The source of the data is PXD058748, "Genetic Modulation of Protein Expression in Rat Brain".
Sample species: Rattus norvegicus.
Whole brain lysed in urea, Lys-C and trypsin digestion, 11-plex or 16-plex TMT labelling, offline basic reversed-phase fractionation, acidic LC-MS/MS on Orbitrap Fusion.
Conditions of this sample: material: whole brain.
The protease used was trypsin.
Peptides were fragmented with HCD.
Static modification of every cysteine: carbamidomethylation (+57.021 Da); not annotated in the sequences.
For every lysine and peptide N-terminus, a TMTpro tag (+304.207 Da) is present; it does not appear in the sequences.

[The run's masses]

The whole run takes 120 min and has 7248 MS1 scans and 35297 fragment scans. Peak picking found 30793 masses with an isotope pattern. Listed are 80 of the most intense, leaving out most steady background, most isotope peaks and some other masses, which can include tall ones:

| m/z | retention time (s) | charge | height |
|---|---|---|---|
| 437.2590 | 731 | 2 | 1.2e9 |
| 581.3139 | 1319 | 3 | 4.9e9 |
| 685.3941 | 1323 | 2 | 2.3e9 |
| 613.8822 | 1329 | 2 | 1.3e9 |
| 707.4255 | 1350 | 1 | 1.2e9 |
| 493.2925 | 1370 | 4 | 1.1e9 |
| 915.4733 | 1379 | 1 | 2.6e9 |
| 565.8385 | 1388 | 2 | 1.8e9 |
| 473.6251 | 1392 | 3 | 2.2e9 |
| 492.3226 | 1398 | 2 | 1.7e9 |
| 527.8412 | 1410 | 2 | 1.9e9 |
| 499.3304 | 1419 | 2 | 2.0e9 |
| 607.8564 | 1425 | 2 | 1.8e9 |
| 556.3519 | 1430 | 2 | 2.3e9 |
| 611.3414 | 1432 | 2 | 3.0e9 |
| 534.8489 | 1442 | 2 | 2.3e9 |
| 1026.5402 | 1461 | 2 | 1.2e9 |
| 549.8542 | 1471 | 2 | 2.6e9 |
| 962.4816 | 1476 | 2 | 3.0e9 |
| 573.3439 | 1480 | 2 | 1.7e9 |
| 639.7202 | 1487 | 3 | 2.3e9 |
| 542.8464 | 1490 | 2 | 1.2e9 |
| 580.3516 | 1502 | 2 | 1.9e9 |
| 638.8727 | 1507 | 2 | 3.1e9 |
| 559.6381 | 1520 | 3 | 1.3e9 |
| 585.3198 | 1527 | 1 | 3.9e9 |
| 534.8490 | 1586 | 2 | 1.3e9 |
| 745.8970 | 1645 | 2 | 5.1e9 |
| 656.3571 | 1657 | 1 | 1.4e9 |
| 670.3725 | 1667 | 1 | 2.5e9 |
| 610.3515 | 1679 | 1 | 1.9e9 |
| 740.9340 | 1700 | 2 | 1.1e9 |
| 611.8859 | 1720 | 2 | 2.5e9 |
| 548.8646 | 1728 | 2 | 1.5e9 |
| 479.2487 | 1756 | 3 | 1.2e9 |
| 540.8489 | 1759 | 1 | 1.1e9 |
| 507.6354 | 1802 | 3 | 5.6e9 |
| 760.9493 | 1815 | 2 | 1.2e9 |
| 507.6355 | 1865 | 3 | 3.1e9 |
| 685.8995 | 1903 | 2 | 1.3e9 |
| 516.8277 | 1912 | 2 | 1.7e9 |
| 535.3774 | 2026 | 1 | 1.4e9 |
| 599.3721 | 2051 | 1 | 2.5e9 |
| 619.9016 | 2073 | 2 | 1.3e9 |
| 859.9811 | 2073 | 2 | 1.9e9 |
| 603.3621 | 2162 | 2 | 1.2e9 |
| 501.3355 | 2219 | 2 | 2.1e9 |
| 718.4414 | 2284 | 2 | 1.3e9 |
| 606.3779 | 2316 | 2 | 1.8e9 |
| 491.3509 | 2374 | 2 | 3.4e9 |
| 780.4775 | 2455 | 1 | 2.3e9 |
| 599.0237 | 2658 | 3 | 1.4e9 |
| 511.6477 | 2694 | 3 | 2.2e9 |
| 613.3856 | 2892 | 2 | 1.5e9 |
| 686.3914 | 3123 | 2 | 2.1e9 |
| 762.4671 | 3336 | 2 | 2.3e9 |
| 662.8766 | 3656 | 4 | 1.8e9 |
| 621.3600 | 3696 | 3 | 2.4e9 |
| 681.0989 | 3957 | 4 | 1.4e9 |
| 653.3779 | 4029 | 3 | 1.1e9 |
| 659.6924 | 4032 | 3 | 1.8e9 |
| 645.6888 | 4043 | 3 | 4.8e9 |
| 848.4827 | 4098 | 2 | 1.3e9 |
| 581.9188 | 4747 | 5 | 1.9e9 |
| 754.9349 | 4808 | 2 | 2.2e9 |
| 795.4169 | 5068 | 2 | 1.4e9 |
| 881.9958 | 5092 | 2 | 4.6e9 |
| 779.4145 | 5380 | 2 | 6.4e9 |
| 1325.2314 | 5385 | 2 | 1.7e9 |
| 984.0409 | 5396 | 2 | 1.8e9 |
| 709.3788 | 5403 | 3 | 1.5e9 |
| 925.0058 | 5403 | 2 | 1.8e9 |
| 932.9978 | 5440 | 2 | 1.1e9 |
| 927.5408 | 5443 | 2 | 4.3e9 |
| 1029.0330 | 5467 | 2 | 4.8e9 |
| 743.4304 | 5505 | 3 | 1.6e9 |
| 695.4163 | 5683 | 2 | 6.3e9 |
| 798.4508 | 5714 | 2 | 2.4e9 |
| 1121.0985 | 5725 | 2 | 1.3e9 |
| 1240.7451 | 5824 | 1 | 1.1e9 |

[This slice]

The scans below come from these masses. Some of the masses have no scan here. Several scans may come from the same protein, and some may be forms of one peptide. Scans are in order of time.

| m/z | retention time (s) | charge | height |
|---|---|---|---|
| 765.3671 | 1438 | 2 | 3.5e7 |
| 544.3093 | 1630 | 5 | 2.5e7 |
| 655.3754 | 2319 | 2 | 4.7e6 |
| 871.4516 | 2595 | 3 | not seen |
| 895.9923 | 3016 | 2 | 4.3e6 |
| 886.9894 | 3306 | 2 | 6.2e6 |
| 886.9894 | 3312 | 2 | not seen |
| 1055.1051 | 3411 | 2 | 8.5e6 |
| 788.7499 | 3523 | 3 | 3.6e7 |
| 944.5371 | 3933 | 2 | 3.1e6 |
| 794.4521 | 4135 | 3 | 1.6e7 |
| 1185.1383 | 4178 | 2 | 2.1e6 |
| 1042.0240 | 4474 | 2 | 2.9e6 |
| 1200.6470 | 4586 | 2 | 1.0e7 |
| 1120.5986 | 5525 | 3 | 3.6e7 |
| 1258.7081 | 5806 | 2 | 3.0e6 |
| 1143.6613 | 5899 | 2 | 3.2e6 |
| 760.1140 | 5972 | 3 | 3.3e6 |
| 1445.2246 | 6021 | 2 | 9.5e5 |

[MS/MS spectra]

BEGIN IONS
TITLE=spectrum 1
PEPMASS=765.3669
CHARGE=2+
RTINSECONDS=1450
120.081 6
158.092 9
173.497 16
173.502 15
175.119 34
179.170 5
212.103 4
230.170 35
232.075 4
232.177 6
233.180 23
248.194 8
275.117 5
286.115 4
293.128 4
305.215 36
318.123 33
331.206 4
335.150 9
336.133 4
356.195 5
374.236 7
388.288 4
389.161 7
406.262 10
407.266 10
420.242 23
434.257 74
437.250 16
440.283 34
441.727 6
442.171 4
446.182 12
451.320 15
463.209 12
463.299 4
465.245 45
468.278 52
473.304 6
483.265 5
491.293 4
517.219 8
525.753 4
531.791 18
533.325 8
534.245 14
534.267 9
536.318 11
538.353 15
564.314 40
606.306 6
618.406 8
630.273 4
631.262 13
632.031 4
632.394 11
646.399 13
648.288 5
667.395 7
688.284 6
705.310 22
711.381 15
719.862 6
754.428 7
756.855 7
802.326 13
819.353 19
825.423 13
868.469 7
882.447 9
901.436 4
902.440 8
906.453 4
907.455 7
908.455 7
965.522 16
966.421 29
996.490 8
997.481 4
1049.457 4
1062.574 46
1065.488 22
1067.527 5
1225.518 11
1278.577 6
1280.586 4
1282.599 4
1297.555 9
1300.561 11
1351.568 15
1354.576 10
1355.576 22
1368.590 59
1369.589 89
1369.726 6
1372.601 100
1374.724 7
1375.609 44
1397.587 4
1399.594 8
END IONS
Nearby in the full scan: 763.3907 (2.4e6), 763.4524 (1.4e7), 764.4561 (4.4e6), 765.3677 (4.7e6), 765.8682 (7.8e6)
Call: CVFNGNAGACR 99%
Protein: Synaptogyrin 3 (Syngr3, D4ABK1)
Peak identities:
mz,ion
120.081,imm F
158.092,y1-NH3
175.119,y1
286.115,internal NGN
305.215,tag ion
318.123,y2-NH3
335.150,y2
389.161,y3-NH3
437.250,a1
446.182,y4-NH3
463.209,y4
465.245,b1
517.219,y5-NH3
534.245,y5
536.318,a2
564.314,b2
631.262,y6-NH3
648.288,y6
688.284,y7-NH3
705.310,y7
711.381,b3
756.855,parent-NH3²⁺
802.326,y8-NH3
819.353,y8
825.423,b4
882.447,b5
966.421,y9
996.490,b6
1065.488,y10
1067.527,b7

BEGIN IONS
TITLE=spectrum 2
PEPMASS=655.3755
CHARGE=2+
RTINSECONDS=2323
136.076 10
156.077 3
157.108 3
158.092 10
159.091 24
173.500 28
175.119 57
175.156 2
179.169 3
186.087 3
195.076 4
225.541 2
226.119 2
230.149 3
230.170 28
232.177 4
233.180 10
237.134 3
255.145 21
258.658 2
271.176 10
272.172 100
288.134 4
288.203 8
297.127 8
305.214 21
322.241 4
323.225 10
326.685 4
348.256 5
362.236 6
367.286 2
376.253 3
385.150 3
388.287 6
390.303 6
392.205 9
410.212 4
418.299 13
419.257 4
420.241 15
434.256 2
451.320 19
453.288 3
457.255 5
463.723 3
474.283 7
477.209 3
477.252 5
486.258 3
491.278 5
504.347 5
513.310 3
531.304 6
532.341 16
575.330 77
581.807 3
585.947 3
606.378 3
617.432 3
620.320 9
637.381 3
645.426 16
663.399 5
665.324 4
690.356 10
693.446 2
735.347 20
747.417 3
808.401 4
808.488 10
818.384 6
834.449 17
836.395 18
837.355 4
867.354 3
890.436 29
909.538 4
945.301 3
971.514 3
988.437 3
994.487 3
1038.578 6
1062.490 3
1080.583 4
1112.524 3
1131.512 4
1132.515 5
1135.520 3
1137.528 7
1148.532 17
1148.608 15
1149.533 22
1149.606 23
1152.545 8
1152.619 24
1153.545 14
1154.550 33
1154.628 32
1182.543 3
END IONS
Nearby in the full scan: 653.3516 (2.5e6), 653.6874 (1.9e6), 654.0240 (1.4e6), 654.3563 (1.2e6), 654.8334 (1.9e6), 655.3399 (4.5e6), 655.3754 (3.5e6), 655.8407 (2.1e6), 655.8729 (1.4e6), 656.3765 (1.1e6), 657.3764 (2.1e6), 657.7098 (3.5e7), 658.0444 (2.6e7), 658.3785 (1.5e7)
Call: GGILYTEPR 99%
Protein: Diacylglycerol lipase-alpha (Dagla, Q5YLM1)
Peak identities:
mz,ion
136.076,imm Y
157.108,y1-H2O
158.092,y1-NH3
175.119,y1
255.145,y2-NH3
272.172,y2
305.214,tag ion
362.236,b1
419.257,b2
504.347,a3
532.341,b3
617.432,a4
645.426,b4
665.324,y5
808.488,b5
909.538,b6
1038.578,b7

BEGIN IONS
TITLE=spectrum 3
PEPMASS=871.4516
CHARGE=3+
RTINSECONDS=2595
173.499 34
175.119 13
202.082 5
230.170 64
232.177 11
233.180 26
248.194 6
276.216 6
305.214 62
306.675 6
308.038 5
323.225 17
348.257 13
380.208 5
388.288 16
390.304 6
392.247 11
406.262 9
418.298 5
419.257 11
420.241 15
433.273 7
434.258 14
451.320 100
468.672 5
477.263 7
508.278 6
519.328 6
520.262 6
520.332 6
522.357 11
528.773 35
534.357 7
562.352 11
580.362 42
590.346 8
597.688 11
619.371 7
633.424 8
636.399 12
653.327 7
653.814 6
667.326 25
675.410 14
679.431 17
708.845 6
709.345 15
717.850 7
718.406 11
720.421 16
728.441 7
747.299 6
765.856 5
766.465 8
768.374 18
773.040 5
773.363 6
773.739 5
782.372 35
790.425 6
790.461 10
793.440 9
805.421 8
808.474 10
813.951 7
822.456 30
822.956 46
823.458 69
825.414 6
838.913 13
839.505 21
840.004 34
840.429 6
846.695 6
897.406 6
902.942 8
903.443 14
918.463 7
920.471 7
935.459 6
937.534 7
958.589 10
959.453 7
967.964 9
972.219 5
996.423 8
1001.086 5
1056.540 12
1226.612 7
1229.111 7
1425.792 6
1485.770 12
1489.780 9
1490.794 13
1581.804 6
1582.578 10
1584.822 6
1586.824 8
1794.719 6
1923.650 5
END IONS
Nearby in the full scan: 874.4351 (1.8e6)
Call: VRDHEDYNTELQEVEK 99%
Protein: Spectrin repeat containing nuclear envelope protein 1 (Syne1, A0ABK0LEP2)
Peak identities:
mz,ion
305.214,tag ion
451.320,y1
520.262,b6-NH3²⁺
528.773,b6²⁺
562.352,y2-H2O
580.362,y2
667.326,b8²⁺
675.410,b3
679.431,y3
708.845,b9-H2O²⁺
717.850,b9²⁺
773.363,b10-H2O²⁺
782.372,b10²⁺
790.461,y4-H2O
808.474,y4
838.913,b11²⁺
902.942,b12²⁺
903.443,b12²⁺+i
1056.540,b6

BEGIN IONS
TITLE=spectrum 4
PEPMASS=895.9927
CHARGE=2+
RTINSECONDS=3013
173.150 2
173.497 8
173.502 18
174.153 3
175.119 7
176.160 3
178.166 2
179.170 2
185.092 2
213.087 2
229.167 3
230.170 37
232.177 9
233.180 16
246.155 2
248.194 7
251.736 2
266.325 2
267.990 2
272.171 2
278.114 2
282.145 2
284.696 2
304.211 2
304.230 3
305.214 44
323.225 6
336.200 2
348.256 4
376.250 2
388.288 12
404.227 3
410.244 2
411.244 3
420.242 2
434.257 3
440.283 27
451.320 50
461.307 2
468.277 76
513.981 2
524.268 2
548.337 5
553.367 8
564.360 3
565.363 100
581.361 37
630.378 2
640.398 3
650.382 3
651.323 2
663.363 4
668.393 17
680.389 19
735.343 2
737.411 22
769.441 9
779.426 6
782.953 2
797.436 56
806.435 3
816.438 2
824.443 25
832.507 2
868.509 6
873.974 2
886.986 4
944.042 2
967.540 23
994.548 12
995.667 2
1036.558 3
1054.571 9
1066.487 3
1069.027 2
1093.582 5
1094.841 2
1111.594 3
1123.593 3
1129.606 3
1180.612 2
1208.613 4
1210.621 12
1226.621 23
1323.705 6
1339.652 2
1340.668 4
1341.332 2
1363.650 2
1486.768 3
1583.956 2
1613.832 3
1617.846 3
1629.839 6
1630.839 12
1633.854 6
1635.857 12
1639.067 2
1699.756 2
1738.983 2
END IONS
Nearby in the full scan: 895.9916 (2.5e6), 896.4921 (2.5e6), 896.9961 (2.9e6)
Call: YLSEVASGDNK 99%
Protein: 14-3-3 protein beta/alpha (Ywhab, P35213)
Peak identities:
mz,ion
305.214,tag ion
440.283,a1
451.320,y1
468.277,b1
548.337,y2-NH3
553.367,a2
565.363,y2
581.361,b2
640.398,a3
650.382,b3-H2O
663.363,y3-NH3
668.393,b3
680.389,y3
737.411,y4
769.441,a4
779.426,b4-H2O
797.436,b4
806.435,y5-H2O
824.443,y5
886.986,parent-H2O²⁺
967.540,b6
994.548,y7
1036.558,b7-H2O
1054.571,b7
1093.582,b8-H2O
1111.594,b8
1123.593,y8
1208.613,b9-H2O
1210.621,y9
1226.621,b9
1323.705,y10
1340.668,b10

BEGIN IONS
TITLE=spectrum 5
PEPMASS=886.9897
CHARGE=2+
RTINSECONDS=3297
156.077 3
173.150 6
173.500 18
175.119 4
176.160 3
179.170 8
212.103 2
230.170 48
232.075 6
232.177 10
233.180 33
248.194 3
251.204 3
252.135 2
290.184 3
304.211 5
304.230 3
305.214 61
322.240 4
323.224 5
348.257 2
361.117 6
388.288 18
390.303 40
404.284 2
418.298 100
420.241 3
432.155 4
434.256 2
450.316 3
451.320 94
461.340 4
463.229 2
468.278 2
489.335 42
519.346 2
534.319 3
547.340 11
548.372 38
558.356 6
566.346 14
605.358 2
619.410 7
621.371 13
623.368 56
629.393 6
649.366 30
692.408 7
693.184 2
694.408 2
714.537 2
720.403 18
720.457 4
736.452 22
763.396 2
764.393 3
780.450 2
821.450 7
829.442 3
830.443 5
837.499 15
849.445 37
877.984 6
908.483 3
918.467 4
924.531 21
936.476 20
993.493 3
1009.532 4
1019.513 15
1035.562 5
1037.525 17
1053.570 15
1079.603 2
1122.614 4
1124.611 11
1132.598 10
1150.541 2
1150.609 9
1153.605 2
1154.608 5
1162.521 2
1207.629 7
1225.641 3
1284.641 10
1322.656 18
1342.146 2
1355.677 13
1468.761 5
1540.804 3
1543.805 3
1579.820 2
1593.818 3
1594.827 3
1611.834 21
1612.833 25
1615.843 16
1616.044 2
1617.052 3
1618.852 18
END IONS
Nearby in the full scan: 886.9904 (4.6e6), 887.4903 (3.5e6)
Call: LACAESTLGDK 99%
Protein: Spectrin repeat containing nuclear envelope protein 1 (Syne1, A0ABK0LEP2)
Peak identities:
mz,ion
232.075,internal AC
305.214,tag ion
361.117,internal CAE
390.303,a1
418.298,b1
432.155,internal ACAE
451.320,y1
461.340,a2
489.335,b2
566.346,y2
605.358,y3-H2O
621.371,a3
623.368,y3
649.366,b3
692.408,a4
720.403,b4
736.452,y4
821.450,a5
837.499,y5
849.445,b5
877.984,parent-H2O²⁺
908.483,a6
918.467,b6-H2O
924.531,y6
936.476,b6
1009.532,a7
1019.513,b7-H2O
1035.562,y7-H2O
1037.525,b7
1053.570,y7
1122.614,a8
1124.611,y8
1132.598,b8-H2O
1150.609,b8
1207.629,b9
1284.641,y9
1322.656,b10
1355.677,y10

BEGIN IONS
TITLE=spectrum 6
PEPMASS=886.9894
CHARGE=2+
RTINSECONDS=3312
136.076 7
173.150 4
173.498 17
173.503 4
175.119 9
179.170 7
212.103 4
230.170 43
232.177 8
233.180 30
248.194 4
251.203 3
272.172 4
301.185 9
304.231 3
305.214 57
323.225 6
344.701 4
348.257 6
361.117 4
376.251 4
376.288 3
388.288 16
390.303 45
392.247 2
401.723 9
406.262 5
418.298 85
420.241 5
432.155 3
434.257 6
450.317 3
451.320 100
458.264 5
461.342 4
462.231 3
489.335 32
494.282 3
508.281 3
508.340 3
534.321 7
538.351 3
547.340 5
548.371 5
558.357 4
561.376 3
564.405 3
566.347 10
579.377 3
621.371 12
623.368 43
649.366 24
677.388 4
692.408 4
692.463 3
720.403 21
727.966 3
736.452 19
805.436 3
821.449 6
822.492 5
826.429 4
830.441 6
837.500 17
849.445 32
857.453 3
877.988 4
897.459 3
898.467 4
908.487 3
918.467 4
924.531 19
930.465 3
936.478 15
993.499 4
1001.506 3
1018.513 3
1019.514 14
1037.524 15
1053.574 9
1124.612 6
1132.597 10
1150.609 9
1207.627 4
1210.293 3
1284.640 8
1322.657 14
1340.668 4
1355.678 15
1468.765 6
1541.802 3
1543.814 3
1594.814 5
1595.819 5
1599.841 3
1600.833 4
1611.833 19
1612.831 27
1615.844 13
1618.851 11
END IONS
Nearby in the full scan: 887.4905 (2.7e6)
The same precursor as scan 5 and at about the same time. Shared peaks include scan 5's y3, y4, y5, y6, y7, y8, y9 and y10.
Call: LACAESTLGDK 99%
Protein: Spectrin repeat containing nuclear envelope protein 1 (Syne1, A0ABK0LEP2)
Peak identities:
mz,ion
305.214,tag ion
361.117,internal CAE
390.303,a1
418.298,b1
432.155,internal ACAE
451.320,y1
461.342,a2
489.335,b2
566.347,y2
621.371,a3
623.368,y3
649.366,b3
692.408,a4
720.403,b4
736.452,y4
821.449,a5
837.500,y5
849.445,b5
877.988,parent-H2O²⁺
908.487,a6
918.467,b6-H2O
924.531,y6
936.478,b6
1019.514,b7-H2O
1037.524,b7
1053.574,y7
1124.612,y8
1132.597,b8-H2O
1150.609,b8
1207.627,b9
1284.640,y9
1322.657,b10
1355.678,y10

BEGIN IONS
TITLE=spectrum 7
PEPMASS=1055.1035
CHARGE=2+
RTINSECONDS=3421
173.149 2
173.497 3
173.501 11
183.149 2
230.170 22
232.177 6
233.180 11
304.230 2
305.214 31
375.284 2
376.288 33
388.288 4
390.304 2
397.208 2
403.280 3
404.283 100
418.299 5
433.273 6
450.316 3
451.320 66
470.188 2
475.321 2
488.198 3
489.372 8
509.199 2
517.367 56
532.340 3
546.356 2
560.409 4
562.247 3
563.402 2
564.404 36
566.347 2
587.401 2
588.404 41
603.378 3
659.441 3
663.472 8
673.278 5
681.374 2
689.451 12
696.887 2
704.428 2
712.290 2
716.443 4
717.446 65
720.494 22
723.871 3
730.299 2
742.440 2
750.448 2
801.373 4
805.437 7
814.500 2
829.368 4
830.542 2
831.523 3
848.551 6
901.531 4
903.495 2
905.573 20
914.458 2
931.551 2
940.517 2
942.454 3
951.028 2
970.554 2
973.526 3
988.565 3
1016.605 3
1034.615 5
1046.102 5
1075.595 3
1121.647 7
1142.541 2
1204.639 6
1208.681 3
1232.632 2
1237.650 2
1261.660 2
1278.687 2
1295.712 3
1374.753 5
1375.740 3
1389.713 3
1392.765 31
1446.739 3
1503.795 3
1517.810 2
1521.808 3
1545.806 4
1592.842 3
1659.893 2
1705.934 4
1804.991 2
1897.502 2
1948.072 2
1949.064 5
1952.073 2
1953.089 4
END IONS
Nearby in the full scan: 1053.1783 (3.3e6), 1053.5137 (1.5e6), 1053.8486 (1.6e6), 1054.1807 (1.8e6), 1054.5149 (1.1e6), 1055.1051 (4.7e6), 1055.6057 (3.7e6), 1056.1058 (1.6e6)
Call: VIAEPSSSEGQGVLK 99%
Protein: Integrin subunit alpha D (Itgam, A0A0G2K4L8)
Peak identities:
mz,ion
305.214,tag ion
376.288,a1
404.283,b1
451.320,y1
488.198,internal PSSSE
489.372,a2
517.367,b2
560.409,a3
564.404,y2
588.404,b3
663.472,y3
689.451,a4
696.887,y11²⁺
717.446,b4
720.494,y4
814.500,b5
831.523,y5-NH3
848.551,y5
901.531,b6
905.573,y6
970.554,b7-H2O
988.565,b7
1016.605,y7-H2O
1034.615,y7
1046.102,parent-H2O²⁺
1075.595,b8
1121.647,y8
1204.639,b9
1208.681,y9
1261.660,b10
1278.687,y10-NH3
1295.712,y10
1374.753,y11-H2O
1375.740,y11-NH3
1389.713,b11
1392.765,y11
1446.739,b12
1503.795,y12-H2O
1517.810,a13
1521.808,y12
1545.806,b13
1592.842,y13
1705.934,y14

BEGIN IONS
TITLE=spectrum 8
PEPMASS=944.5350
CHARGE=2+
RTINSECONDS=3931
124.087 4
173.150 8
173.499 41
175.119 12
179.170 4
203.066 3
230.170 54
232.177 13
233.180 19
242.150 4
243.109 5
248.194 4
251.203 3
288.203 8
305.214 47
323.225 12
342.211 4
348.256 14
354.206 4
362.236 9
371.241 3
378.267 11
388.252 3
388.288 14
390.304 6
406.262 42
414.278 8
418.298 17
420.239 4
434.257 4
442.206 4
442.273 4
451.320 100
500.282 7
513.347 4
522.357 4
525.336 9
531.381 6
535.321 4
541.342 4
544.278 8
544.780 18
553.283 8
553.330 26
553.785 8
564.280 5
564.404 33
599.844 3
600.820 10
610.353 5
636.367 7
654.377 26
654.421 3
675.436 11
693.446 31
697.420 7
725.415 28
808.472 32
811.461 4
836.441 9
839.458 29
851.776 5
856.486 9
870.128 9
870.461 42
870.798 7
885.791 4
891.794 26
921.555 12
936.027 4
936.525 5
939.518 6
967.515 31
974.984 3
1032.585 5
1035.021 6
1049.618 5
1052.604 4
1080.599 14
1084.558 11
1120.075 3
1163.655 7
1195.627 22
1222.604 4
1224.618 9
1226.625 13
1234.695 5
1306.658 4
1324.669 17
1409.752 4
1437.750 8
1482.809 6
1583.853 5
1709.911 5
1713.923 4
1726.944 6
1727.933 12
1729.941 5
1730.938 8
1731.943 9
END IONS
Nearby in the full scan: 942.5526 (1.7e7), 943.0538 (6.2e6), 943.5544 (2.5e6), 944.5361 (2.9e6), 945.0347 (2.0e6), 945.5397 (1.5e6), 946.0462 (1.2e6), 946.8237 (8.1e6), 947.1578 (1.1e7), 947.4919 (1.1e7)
Call: TFTANQIDEIK 99%
Protein: Actin related protein 6 (Actr6, A0ABK0L1W3)
Peak identities:
mz,ion
242.150,internal QI
243.109,internal NQ
305.214,tag ion
378.267,a1
406.262,b1
451.320,y1
525.336,a2
535.321,b2-H2O
553.330,b2
564.404,y2
636.367,b3-H2O
654.377,b3
675.436,y3-H2O
693.446,y3
697.420,a4
725.415,b4
808.472,y4
811.461,a5
839.458,b5
921.555,y5
936.027,parent-NH3²⁺
936.525,parent-NH3²⁺+i
939.518,a6
967.515,b6
1032.585,y6-NH3
1049.618,y6
1052.604,a7
1080.599,b7
1163.655,y7
1195.627,b8
1234.695,y8
1306.658,b9-H2O
1324.669,b9
1409.752,a10
1437.750,b10
1482.809,y10

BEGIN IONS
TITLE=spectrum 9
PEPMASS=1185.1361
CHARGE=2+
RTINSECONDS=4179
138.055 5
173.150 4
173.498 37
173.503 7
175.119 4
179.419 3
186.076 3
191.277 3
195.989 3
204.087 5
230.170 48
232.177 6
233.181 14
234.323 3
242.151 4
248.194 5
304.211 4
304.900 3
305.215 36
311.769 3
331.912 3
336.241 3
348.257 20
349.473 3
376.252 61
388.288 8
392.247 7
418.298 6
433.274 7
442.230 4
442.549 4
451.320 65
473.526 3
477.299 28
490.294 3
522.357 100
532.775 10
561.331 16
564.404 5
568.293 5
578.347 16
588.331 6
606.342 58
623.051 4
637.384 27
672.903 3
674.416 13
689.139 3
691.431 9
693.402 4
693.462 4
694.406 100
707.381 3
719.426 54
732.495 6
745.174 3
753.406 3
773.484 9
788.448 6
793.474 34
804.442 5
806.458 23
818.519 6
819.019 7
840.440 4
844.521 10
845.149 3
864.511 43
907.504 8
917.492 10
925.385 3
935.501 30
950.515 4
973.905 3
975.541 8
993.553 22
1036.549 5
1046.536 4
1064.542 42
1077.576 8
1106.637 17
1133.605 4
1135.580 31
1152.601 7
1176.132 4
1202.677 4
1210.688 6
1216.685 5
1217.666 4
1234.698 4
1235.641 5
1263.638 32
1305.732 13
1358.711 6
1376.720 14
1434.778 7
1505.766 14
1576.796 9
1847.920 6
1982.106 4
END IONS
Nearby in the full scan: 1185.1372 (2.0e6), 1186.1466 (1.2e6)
Call: ATELSEEAQLEAVGDAK 99%
Protein: Chromosome alignment-maintaining phosphoprotein 1 (Champ1, A6IWF8)
Peak identities:
mz,ion
242.151,internal QL
305.215,tag ion
348.257,a1
376.252,b1
442.230,internal EAQL
451.320,y1
477.299,b2
522.357,y2
578.347,a3
588.331,b3-H2O
606.342,b3
637.384,y3
691.431,a4
694.406,y4
719.426,b4
788.448,b5-H2O
793.474,y5
806.458,b5
864.511,y6
907.504,a6
917.492,b6-H2O
935.501,b6
975.541,y7-H2O
993.553,y7
1036.549,a7
1046.536,b7-H2O
1064.542,b7
1106.637,y8
1135.580,b8
1176.132,parent-H2O²⁺
1216.685,y9-H2O
1217.666,y9-NH3
1234.698,y9
1235.641,a9
1263.638,b9
1305.732,y10
1358.711,b10-H2O
1376.720,b10
1434.778,y11
1505.766,b11
1576.796,b12
1847.920,b15

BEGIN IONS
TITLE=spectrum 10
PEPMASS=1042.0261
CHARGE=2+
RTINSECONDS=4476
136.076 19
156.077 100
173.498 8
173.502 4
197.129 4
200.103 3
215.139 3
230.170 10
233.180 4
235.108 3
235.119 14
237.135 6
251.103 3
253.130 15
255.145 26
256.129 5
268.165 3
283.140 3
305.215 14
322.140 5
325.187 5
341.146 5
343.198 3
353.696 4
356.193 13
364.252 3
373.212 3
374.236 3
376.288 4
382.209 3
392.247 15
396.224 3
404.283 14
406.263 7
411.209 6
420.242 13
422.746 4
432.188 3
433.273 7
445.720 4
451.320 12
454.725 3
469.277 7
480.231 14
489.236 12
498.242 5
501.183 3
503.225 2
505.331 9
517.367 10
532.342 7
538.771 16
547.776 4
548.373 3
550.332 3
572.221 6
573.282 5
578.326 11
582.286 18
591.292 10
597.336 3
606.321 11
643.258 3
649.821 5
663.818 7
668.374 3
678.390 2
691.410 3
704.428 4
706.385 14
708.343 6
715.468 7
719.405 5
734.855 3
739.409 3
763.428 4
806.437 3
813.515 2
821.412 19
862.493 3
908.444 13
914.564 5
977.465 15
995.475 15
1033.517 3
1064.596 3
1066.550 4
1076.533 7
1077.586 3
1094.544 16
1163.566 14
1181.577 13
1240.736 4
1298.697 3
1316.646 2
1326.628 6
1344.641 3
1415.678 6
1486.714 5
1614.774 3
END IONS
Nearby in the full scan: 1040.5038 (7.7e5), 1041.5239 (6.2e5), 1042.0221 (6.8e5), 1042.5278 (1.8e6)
Call: SWQDSSVSYAAGALTVH 99%
Protein: Protein MEMO1 (Memo1, Q4QQR9)
Peak identities:
mz,ion
136.076,imm Y
156.077,y1
197.129,internal LT-H2O
200.103,internal AAG
215.139,internal LT
235.108,internal YA
237.135,y2-H2O
251.103,internal SY
255.145,y2
305.215,tag ion
322.140,internal SYA
343.198,internal GALT
356.193,y3
364.252,a1
392.247,b1
469.277,y4
550.332,a2
578.326,b2
597.336,y6
668.374,y7
678.390,a3
706.385,b3
739.409,y8
821.412,b4
908.444,b5
977.465,b6-H2O
995.475,b6
1033.517,parent-NH3²⁺
1066.550,a7
1076.533,b7-H2O
1094.544,b7
1163.566,b8-H2O
1181.577,b8
1316.646,a9
1326.628,b9-H2O
1344.641,b9
1415.678,b10
1486.714,b11
1614.774,b13

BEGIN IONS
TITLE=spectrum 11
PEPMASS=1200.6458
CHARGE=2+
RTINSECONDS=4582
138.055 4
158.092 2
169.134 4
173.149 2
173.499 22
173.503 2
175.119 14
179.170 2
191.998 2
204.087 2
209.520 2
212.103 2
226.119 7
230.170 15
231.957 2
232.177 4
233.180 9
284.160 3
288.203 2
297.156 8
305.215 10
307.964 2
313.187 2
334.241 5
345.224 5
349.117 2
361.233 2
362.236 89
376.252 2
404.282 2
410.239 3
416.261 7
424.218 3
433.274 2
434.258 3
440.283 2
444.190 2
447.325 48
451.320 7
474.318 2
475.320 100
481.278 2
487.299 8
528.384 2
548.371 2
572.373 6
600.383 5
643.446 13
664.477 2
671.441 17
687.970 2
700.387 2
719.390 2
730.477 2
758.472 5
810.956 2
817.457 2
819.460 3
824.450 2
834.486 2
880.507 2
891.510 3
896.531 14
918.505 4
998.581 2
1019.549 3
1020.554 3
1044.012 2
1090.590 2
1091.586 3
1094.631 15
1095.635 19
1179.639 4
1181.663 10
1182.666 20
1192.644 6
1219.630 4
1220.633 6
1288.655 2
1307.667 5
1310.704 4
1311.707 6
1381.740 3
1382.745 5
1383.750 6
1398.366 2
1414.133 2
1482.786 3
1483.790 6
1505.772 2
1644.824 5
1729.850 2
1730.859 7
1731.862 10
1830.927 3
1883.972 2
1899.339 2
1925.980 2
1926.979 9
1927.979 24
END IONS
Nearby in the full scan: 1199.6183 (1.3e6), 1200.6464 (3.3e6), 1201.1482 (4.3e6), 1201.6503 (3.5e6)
Call: GLPVSCTAESPTPQALAAGIR 99%
Protein: Uroporphyrinogen III synthase (Uros, Q5XIF2)
Peak identities:
mz,ion
158.092,y1-NH3
175.119,y1
226.119,internal PQ
284.160,internal PVS
288.203,y2
297.156,internal PQA
305.215,tag ion
313.187,internal QAL
334.241,a1
345.224,y3
349.117,internal SCT
362.236,b1
410.239,internal PQAL
416.261,y4
424.218,internal PTPQ
444.190,internal PVSC
447.325,a2
475.320,b2
481.278,internal PQALA
487.299,y5
572.373,b3
600.383,y6
643.446,a4
671.441,b4
730.477,a5
758.472,b5
896.531,y9
918.505,b6
1019.549,b7
1020.554,b7+i
1090.590,b8
1091.586,b8+i
1094.631,y11
1095.635,y11+i
1181.663,y12
1219.630,b9
1220.633,b9+i
1288.655,b10-H2O
1310.704,y13
1311.707,y13+i
1381.740,y14
1382.745,y14+i
1383.750,y14+2i
1482.786,y15
1925.980,y19

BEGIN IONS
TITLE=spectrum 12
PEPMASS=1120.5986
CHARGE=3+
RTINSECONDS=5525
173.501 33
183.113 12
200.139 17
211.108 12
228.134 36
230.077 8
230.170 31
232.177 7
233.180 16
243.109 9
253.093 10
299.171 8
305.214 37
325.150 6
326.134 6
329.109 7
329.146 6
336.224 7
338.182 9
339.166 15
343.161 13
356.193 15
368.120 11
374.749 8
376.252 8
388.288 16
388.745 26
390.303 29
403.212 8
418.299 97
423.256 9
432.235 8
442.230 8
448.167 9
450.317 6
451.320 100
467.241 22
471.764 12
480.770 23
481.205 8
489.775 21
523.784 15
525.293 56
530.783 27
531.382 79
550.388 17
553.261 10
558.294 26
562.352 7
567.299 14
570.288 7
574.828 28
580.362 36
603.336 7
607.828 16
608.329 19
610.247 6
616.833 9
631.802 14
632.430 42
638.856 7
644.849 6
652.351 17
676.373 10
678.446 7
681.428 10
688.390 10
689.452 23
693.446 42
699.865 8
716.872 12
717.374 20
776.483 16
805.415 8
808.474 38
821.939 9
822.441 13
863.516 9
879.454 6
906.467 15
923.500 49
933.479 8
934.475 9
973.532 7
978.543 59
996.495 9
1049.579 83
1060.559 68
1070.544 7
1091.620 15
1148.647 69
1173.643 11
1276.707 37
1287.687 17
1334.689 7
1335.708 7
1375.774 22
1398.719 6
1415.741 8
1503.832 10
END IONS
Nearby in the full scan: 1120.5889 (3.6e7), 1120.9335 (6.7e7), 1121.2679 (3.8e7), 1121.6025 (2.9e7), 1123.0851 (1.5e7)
Call: LLTGSSDAVQVQVDNLQNLHDDLEK 99%
Protein: Spectrin repeat containing nuclear envelope protein 1 (Syne1, A0ABK0LEP2)
Peak identities:
mz,ion
200.139,internal VQ-CO
228.134,internal VQ
230.077,internal DN
243.109,internal QN
253.093,internal HD
299.171,internal AVQ
305.214,tag ion
329.146,internal VDN
343.161,internal QVD
356.193,internal QVQ
368.120,internal HDD
390.303,a1
418.299,b1
442.230,internal VQVD
451.320,y1
481.205,internal LHDD
530.783,y6²⁺
531.382,b2
562.352,y2-H2O
580.362,y2
632.430,b3
689.452,b4
693.446,y3
699.865,y9-NH3²⁺
776.483,b5
808.474,y4
821.939,y11²⁺
822.441,y11²⁺+i
863.516,b6
879.454,y12²⁺
906.467,y5-NH3
923.500,y5
978.543,b7
1049.579,b8
1060.559,y6
1148.647,b9
1173.643,y7
1276.707,b10
1287.687,y8
1375.774,b11
1398.719,y9-NH3
1415.741,y9
1503.832,b12
Another precursor seems to contribute: AYHEQLSVAEITNACFEPANQMVK (3+), giving y2 550.388, b3 676.373, y3 681.428, b4 805.415, b5 933.479, y7 1091.620

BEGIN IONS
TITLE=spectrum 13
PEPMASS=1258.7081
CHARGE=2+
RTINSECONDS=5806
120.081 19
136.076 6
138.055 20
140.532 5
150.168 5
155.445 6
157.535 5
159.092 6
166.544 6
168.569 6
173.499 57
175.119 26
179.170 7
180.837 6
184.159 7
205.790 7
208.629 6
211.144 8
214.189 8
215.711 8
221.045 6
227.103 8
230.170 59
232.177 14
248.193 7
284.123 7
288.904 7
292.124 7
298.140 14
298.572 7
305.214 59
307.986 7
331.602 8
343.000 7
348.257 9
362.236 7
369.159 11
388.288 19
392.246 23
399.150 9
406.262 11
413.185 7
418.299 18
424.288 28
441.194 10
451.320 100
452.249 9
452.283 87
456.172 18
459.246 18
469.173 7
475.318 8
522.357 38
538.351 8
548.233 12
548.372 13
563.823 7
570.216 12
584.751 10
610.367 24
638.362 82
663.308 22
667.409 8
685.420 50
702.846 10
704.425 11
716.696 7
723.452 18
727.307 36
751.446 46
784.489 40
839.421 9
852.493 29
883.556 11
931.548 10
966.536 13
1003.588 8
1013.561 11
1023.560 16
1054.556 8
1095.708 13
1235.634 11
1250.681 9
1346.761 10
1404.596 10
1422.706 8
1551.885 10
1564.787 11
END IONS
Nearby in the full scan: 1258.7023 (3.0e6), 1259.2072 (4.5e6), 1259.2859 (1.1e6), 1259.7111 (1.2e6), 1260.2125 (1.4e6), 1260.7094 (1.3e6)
Call: FWITNGPDADVLVVYAK 99%
Protein: Isovaleryl-CoA dehydrogenase, mitochondrial (Ivd, P12007)
Peak identities:
mz,ion
120.081,imm F
136.076,imm Y
159.092,imm W
284.123,internal PDA
305.214,tag ion
399.150,internal PDAD
424.288,a1
451.320,y1
452.283,b1
522.357,y2
610.367,a2
638.362,b2
667.409,y3-H2O
685.420,y3
723.452,a3
751.446,b3
784.489,y4
852.493,b4
883.556,y5
966.536,b5
1023.560,b6
1095.708,y7
1235.634,b8

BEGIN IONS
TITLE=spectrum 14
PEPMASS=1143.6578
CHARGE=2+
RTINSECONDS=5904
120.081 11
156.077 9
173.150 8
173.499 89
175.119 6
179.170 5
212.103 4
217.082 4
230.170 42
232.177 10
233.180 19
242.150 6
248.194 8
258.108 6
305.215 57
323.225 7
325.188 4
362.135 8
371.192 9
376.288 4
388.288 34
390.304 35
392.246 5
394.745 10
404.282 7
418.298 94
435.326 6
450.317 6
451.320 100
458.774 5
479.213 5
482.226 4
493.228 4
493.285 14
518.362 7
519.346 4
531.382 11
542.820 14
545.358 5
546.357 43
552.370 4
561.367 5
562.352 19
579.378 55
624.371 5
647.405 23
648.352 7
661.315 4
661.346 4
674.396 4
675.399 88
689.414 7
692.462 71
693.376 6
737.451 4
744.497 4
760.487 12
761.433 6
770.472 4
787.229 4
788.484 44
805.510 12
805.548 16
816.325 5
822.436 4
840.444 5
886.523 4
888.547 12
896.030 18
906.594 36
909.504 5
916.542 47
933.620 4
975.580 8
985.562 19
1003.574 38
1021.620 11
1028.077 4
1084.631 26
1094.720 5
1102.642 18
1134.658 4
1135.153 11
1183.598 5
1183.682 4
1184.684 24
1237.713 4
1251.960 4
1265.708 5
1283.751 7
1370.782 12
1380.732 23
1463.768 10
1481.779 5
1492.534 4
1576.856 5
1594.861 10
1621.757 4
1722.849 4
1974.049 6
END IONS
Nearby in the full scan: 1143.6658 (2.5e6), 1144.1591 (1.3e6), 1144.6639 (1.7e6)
Call: LQELQSVYDTILQK 99%
Protein: Spectrin repeat containing nuclear envelope protein 1 (Syne1, A0ABK0LEP2)
Peak identities:
mz,ion
217.082,internal DT
242.150,internal LQ
258.108,internal QE
305.215,tag ion
371.192,internal QEL
390.304,a1
418.298,b1
451.320,y1
479.213,internal VYDT
493.228,internal YDTI
518.362,a2
546.357,b2
561.367,y2-H2O
562.352,y2-NH3
579.378,y2
647.405,a3
675.399,b3
692.462,y3
760.487,a4
770.472,b4-H2O
788.484,b4
805.548,y4
888.547,a5
906.594,y5
916.542,b5
975.580,a6
985.562,b6-H2O
1003.574,b6
1021.620,y6
1084.631,b7-H2O
1102.642,b7
1134.658,parent-H2O²⁺
1135.153,parent-NH3²⁺
1184.684,y7
1237.713,a8
1265.708,b8
1283.751,y8
1370.782,y9
1380.732,b9
1463.768,b10-H2O
1481.779,b10
1576.856,b11-H2O
1594.861,b11

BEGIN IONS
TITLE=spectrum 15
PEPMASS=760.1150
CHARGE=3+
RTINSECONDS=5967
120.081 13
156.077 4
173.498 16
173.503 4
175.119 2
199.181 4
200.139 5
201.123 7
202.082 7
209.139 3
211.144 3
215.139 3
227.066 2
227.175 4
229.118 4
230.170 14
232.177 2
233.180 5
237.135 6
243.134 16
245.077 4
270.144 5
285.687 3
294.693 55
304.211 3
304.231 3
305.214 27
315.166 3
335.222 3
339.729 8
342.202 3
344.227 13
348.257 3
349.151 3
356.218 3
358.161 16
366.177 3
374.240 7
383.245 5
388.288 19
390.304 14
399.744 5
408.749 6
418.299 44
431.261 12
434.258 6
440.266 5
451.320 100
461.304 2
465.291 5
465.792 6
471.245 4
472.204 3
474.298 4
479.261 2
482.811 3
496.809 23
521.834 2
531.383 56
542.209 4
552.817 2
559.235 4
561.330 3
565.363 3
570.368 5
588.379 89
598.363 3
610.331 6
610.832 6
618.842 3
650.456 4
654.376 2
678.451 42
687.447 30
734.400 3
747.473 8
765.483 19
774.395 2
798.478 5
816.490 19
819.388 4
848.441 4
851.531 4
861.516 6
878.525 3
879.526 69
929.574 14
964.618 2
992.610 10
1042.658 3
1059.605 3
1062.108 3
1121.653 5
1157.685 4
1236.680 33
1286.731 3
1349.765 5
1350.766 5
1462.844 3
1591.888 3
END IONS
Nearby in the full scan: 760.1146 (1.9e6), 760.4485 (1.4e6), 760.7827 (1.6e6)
Call: ILFSNIEDILEVHK 99%
Protein: Phosphatidylinositol 3,4,5-trisphosphate-dependent Rac exchanger 1 protein (Prex1, A0A8I6GLR6)
Peak identities:
mz,ion
120.081,imm F
199.181,internal IL-CO
201.123,internal DI-CO
202.082,internal SN
209.139,internal VH-CO
215.139,internal IE-CO
227.066,internal ED-H2O
227.175,internal IL
229.118,internal DI
237.135,internal VH
243.134,internal IE
245.077,internal ED
294.693,y2²⁺
305.214,tag ion
315.166,internal SNI
342.202,internal DIL
344.227,y3²⁺
349.151,internal FSN
356.218,internal ILE
358.161,internal IED
366.177,internal EVH
390.304,a1
399.744,y4-H2O²⁺
408.749,y4²⁺
418.299,b1
451.320,y1
465.291,y5²⁺
465.792,y5²⁺+i
471.245,internal IEDI
472.204,internal NIED
479.261,internal LEVH
521.834,y6²⁺
531.383,b2
570.368,y2-H2O
588.379,y2
650.456,a3
678.451,b3
687.447,y3
747.473,b4-H2O
765.483,b4
798.478,y4-H2O
816.490,y4
851.531,a5
861.516,b5-H2O
879.526,b5
929.574,y5
964.618,a6
992.610,b6
1042.658,y6
1121.653,b7
1157.685,y7
1236.680,b8
1286.731,y8
1349.765,b9
1350.766,b9+i
1462.844,b10
1591.888,b11

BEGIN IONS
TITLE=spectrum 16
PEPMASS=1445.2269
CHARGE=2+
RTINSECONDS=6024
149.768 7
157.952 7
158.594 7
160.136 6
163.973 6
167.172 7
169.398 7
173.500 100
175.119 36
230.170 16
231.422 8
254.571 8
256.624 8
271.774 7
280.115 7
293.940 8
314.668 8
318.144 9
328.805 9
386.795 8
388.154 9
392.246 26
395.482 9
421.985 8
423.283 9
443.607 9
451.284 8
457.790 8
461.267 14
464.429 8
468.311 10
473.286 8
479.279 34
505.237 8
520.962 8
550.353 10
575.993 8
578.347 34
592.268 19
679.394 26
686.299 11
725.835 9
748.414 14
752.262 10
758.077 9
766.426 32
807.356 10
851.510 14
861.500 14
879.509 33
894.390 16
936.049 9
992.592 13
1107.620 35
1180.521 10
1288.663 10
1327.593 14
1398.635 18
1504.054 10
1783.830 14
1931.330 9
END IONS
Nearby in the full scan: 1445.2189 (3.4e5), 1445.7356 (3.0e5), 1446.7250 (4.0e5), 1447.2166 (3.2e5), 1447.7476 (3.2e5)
Call: SSVTSLLDGLSQAFGEVSSQSGGTDR 99%
Protein: Spectrin repeat containing nuclear envelope protein 1 (Syne1, A0ABK0LEP2)
Peak identities:
mz,ion
175.119,y1
392.246,b1
451.284,a2
461.267,b2-H2O
479.279,b2
505.237,y5
550.353,a3
578.347,b3
592.268,y6
679.394,b4
748.414,b5-H2O
766.426,b5
807.356,y8
851.510,a6
861.500,b6-H2O
879.509,b6
894.390,y9
992.592,b7
1107.620,b8

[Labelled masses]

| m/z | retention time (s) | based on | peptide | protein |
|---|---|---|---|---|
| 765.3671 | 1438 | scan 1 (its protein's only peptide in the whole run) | CVFNGNAGACR | Syngr3 (rests on one peptide) |
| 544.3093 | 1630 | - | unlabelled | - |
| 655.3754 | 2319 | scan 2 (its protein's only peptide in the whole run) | GGILYTEPR | Dagla (rests on one peptide) |
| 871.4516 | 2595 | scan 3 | VRDHEDYNTELQEVEK | Syne1 |
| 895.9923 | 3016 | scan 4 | YLSEVASGDNK | Ywhab |
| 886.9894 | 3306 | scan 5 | LACAESTLGDK | Syne1 |
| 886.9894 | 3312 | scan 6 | LACAESTLGDK | Syne1 |
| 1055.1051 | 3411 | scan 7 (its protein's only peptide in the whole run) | VIAEPSSSEGQGVLK | Itgam (rests on one peptide) |
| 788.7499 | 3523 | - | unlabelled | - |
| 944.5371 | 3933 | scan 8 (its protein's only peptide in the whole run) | TFTANQIDEIK | Actr6 (rests on one peptide) |
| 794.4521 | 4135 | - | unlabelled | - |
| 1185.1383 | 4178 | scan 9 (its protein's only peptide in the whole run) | ATELSEEAQLEAVGDAK | Champ1 (rests on one peptide) |
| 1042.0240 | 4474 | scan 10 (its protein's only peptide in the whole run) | SWQDSSVSYAAGALTVH | Memo1 (rests on one peptide) |
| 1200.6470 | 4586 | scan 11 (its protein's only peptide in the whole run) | GLPVSCTAESPTPQALAAGIR | Uros (rests on one peptide) |
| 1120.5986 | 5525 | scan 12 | LLTGSSDAVQVQVDNLQNLHDDLEK | Syne1 |
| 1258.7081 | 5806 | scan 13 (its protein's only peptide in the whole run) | FWITNGPDADVLVVYAK | Ivd (rests on one peptide) |
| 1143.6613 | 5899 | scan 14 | LQELQSVYDTILQK | Syne1 |
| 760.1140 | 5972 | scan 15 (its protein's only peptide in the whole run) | ILFSNIEDILEVHK | Prex1 (rests on one peptide) |
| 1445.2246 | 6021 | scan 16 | SSVTSLLDGLSQAFGEVSSQSGGTDR | Syne1 |

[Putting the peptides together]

- Scans 3, 5, 6, 12, 14 and 16: 5 peptides of Spectrin repeat containing nuclear envelope protein 1 (Syne1, A0ABK0LEP2). These scans cover residues 2635-2645, 3909-3924, 4524-4537, 6352-6377 and 7161-7185 of its 8820 residues.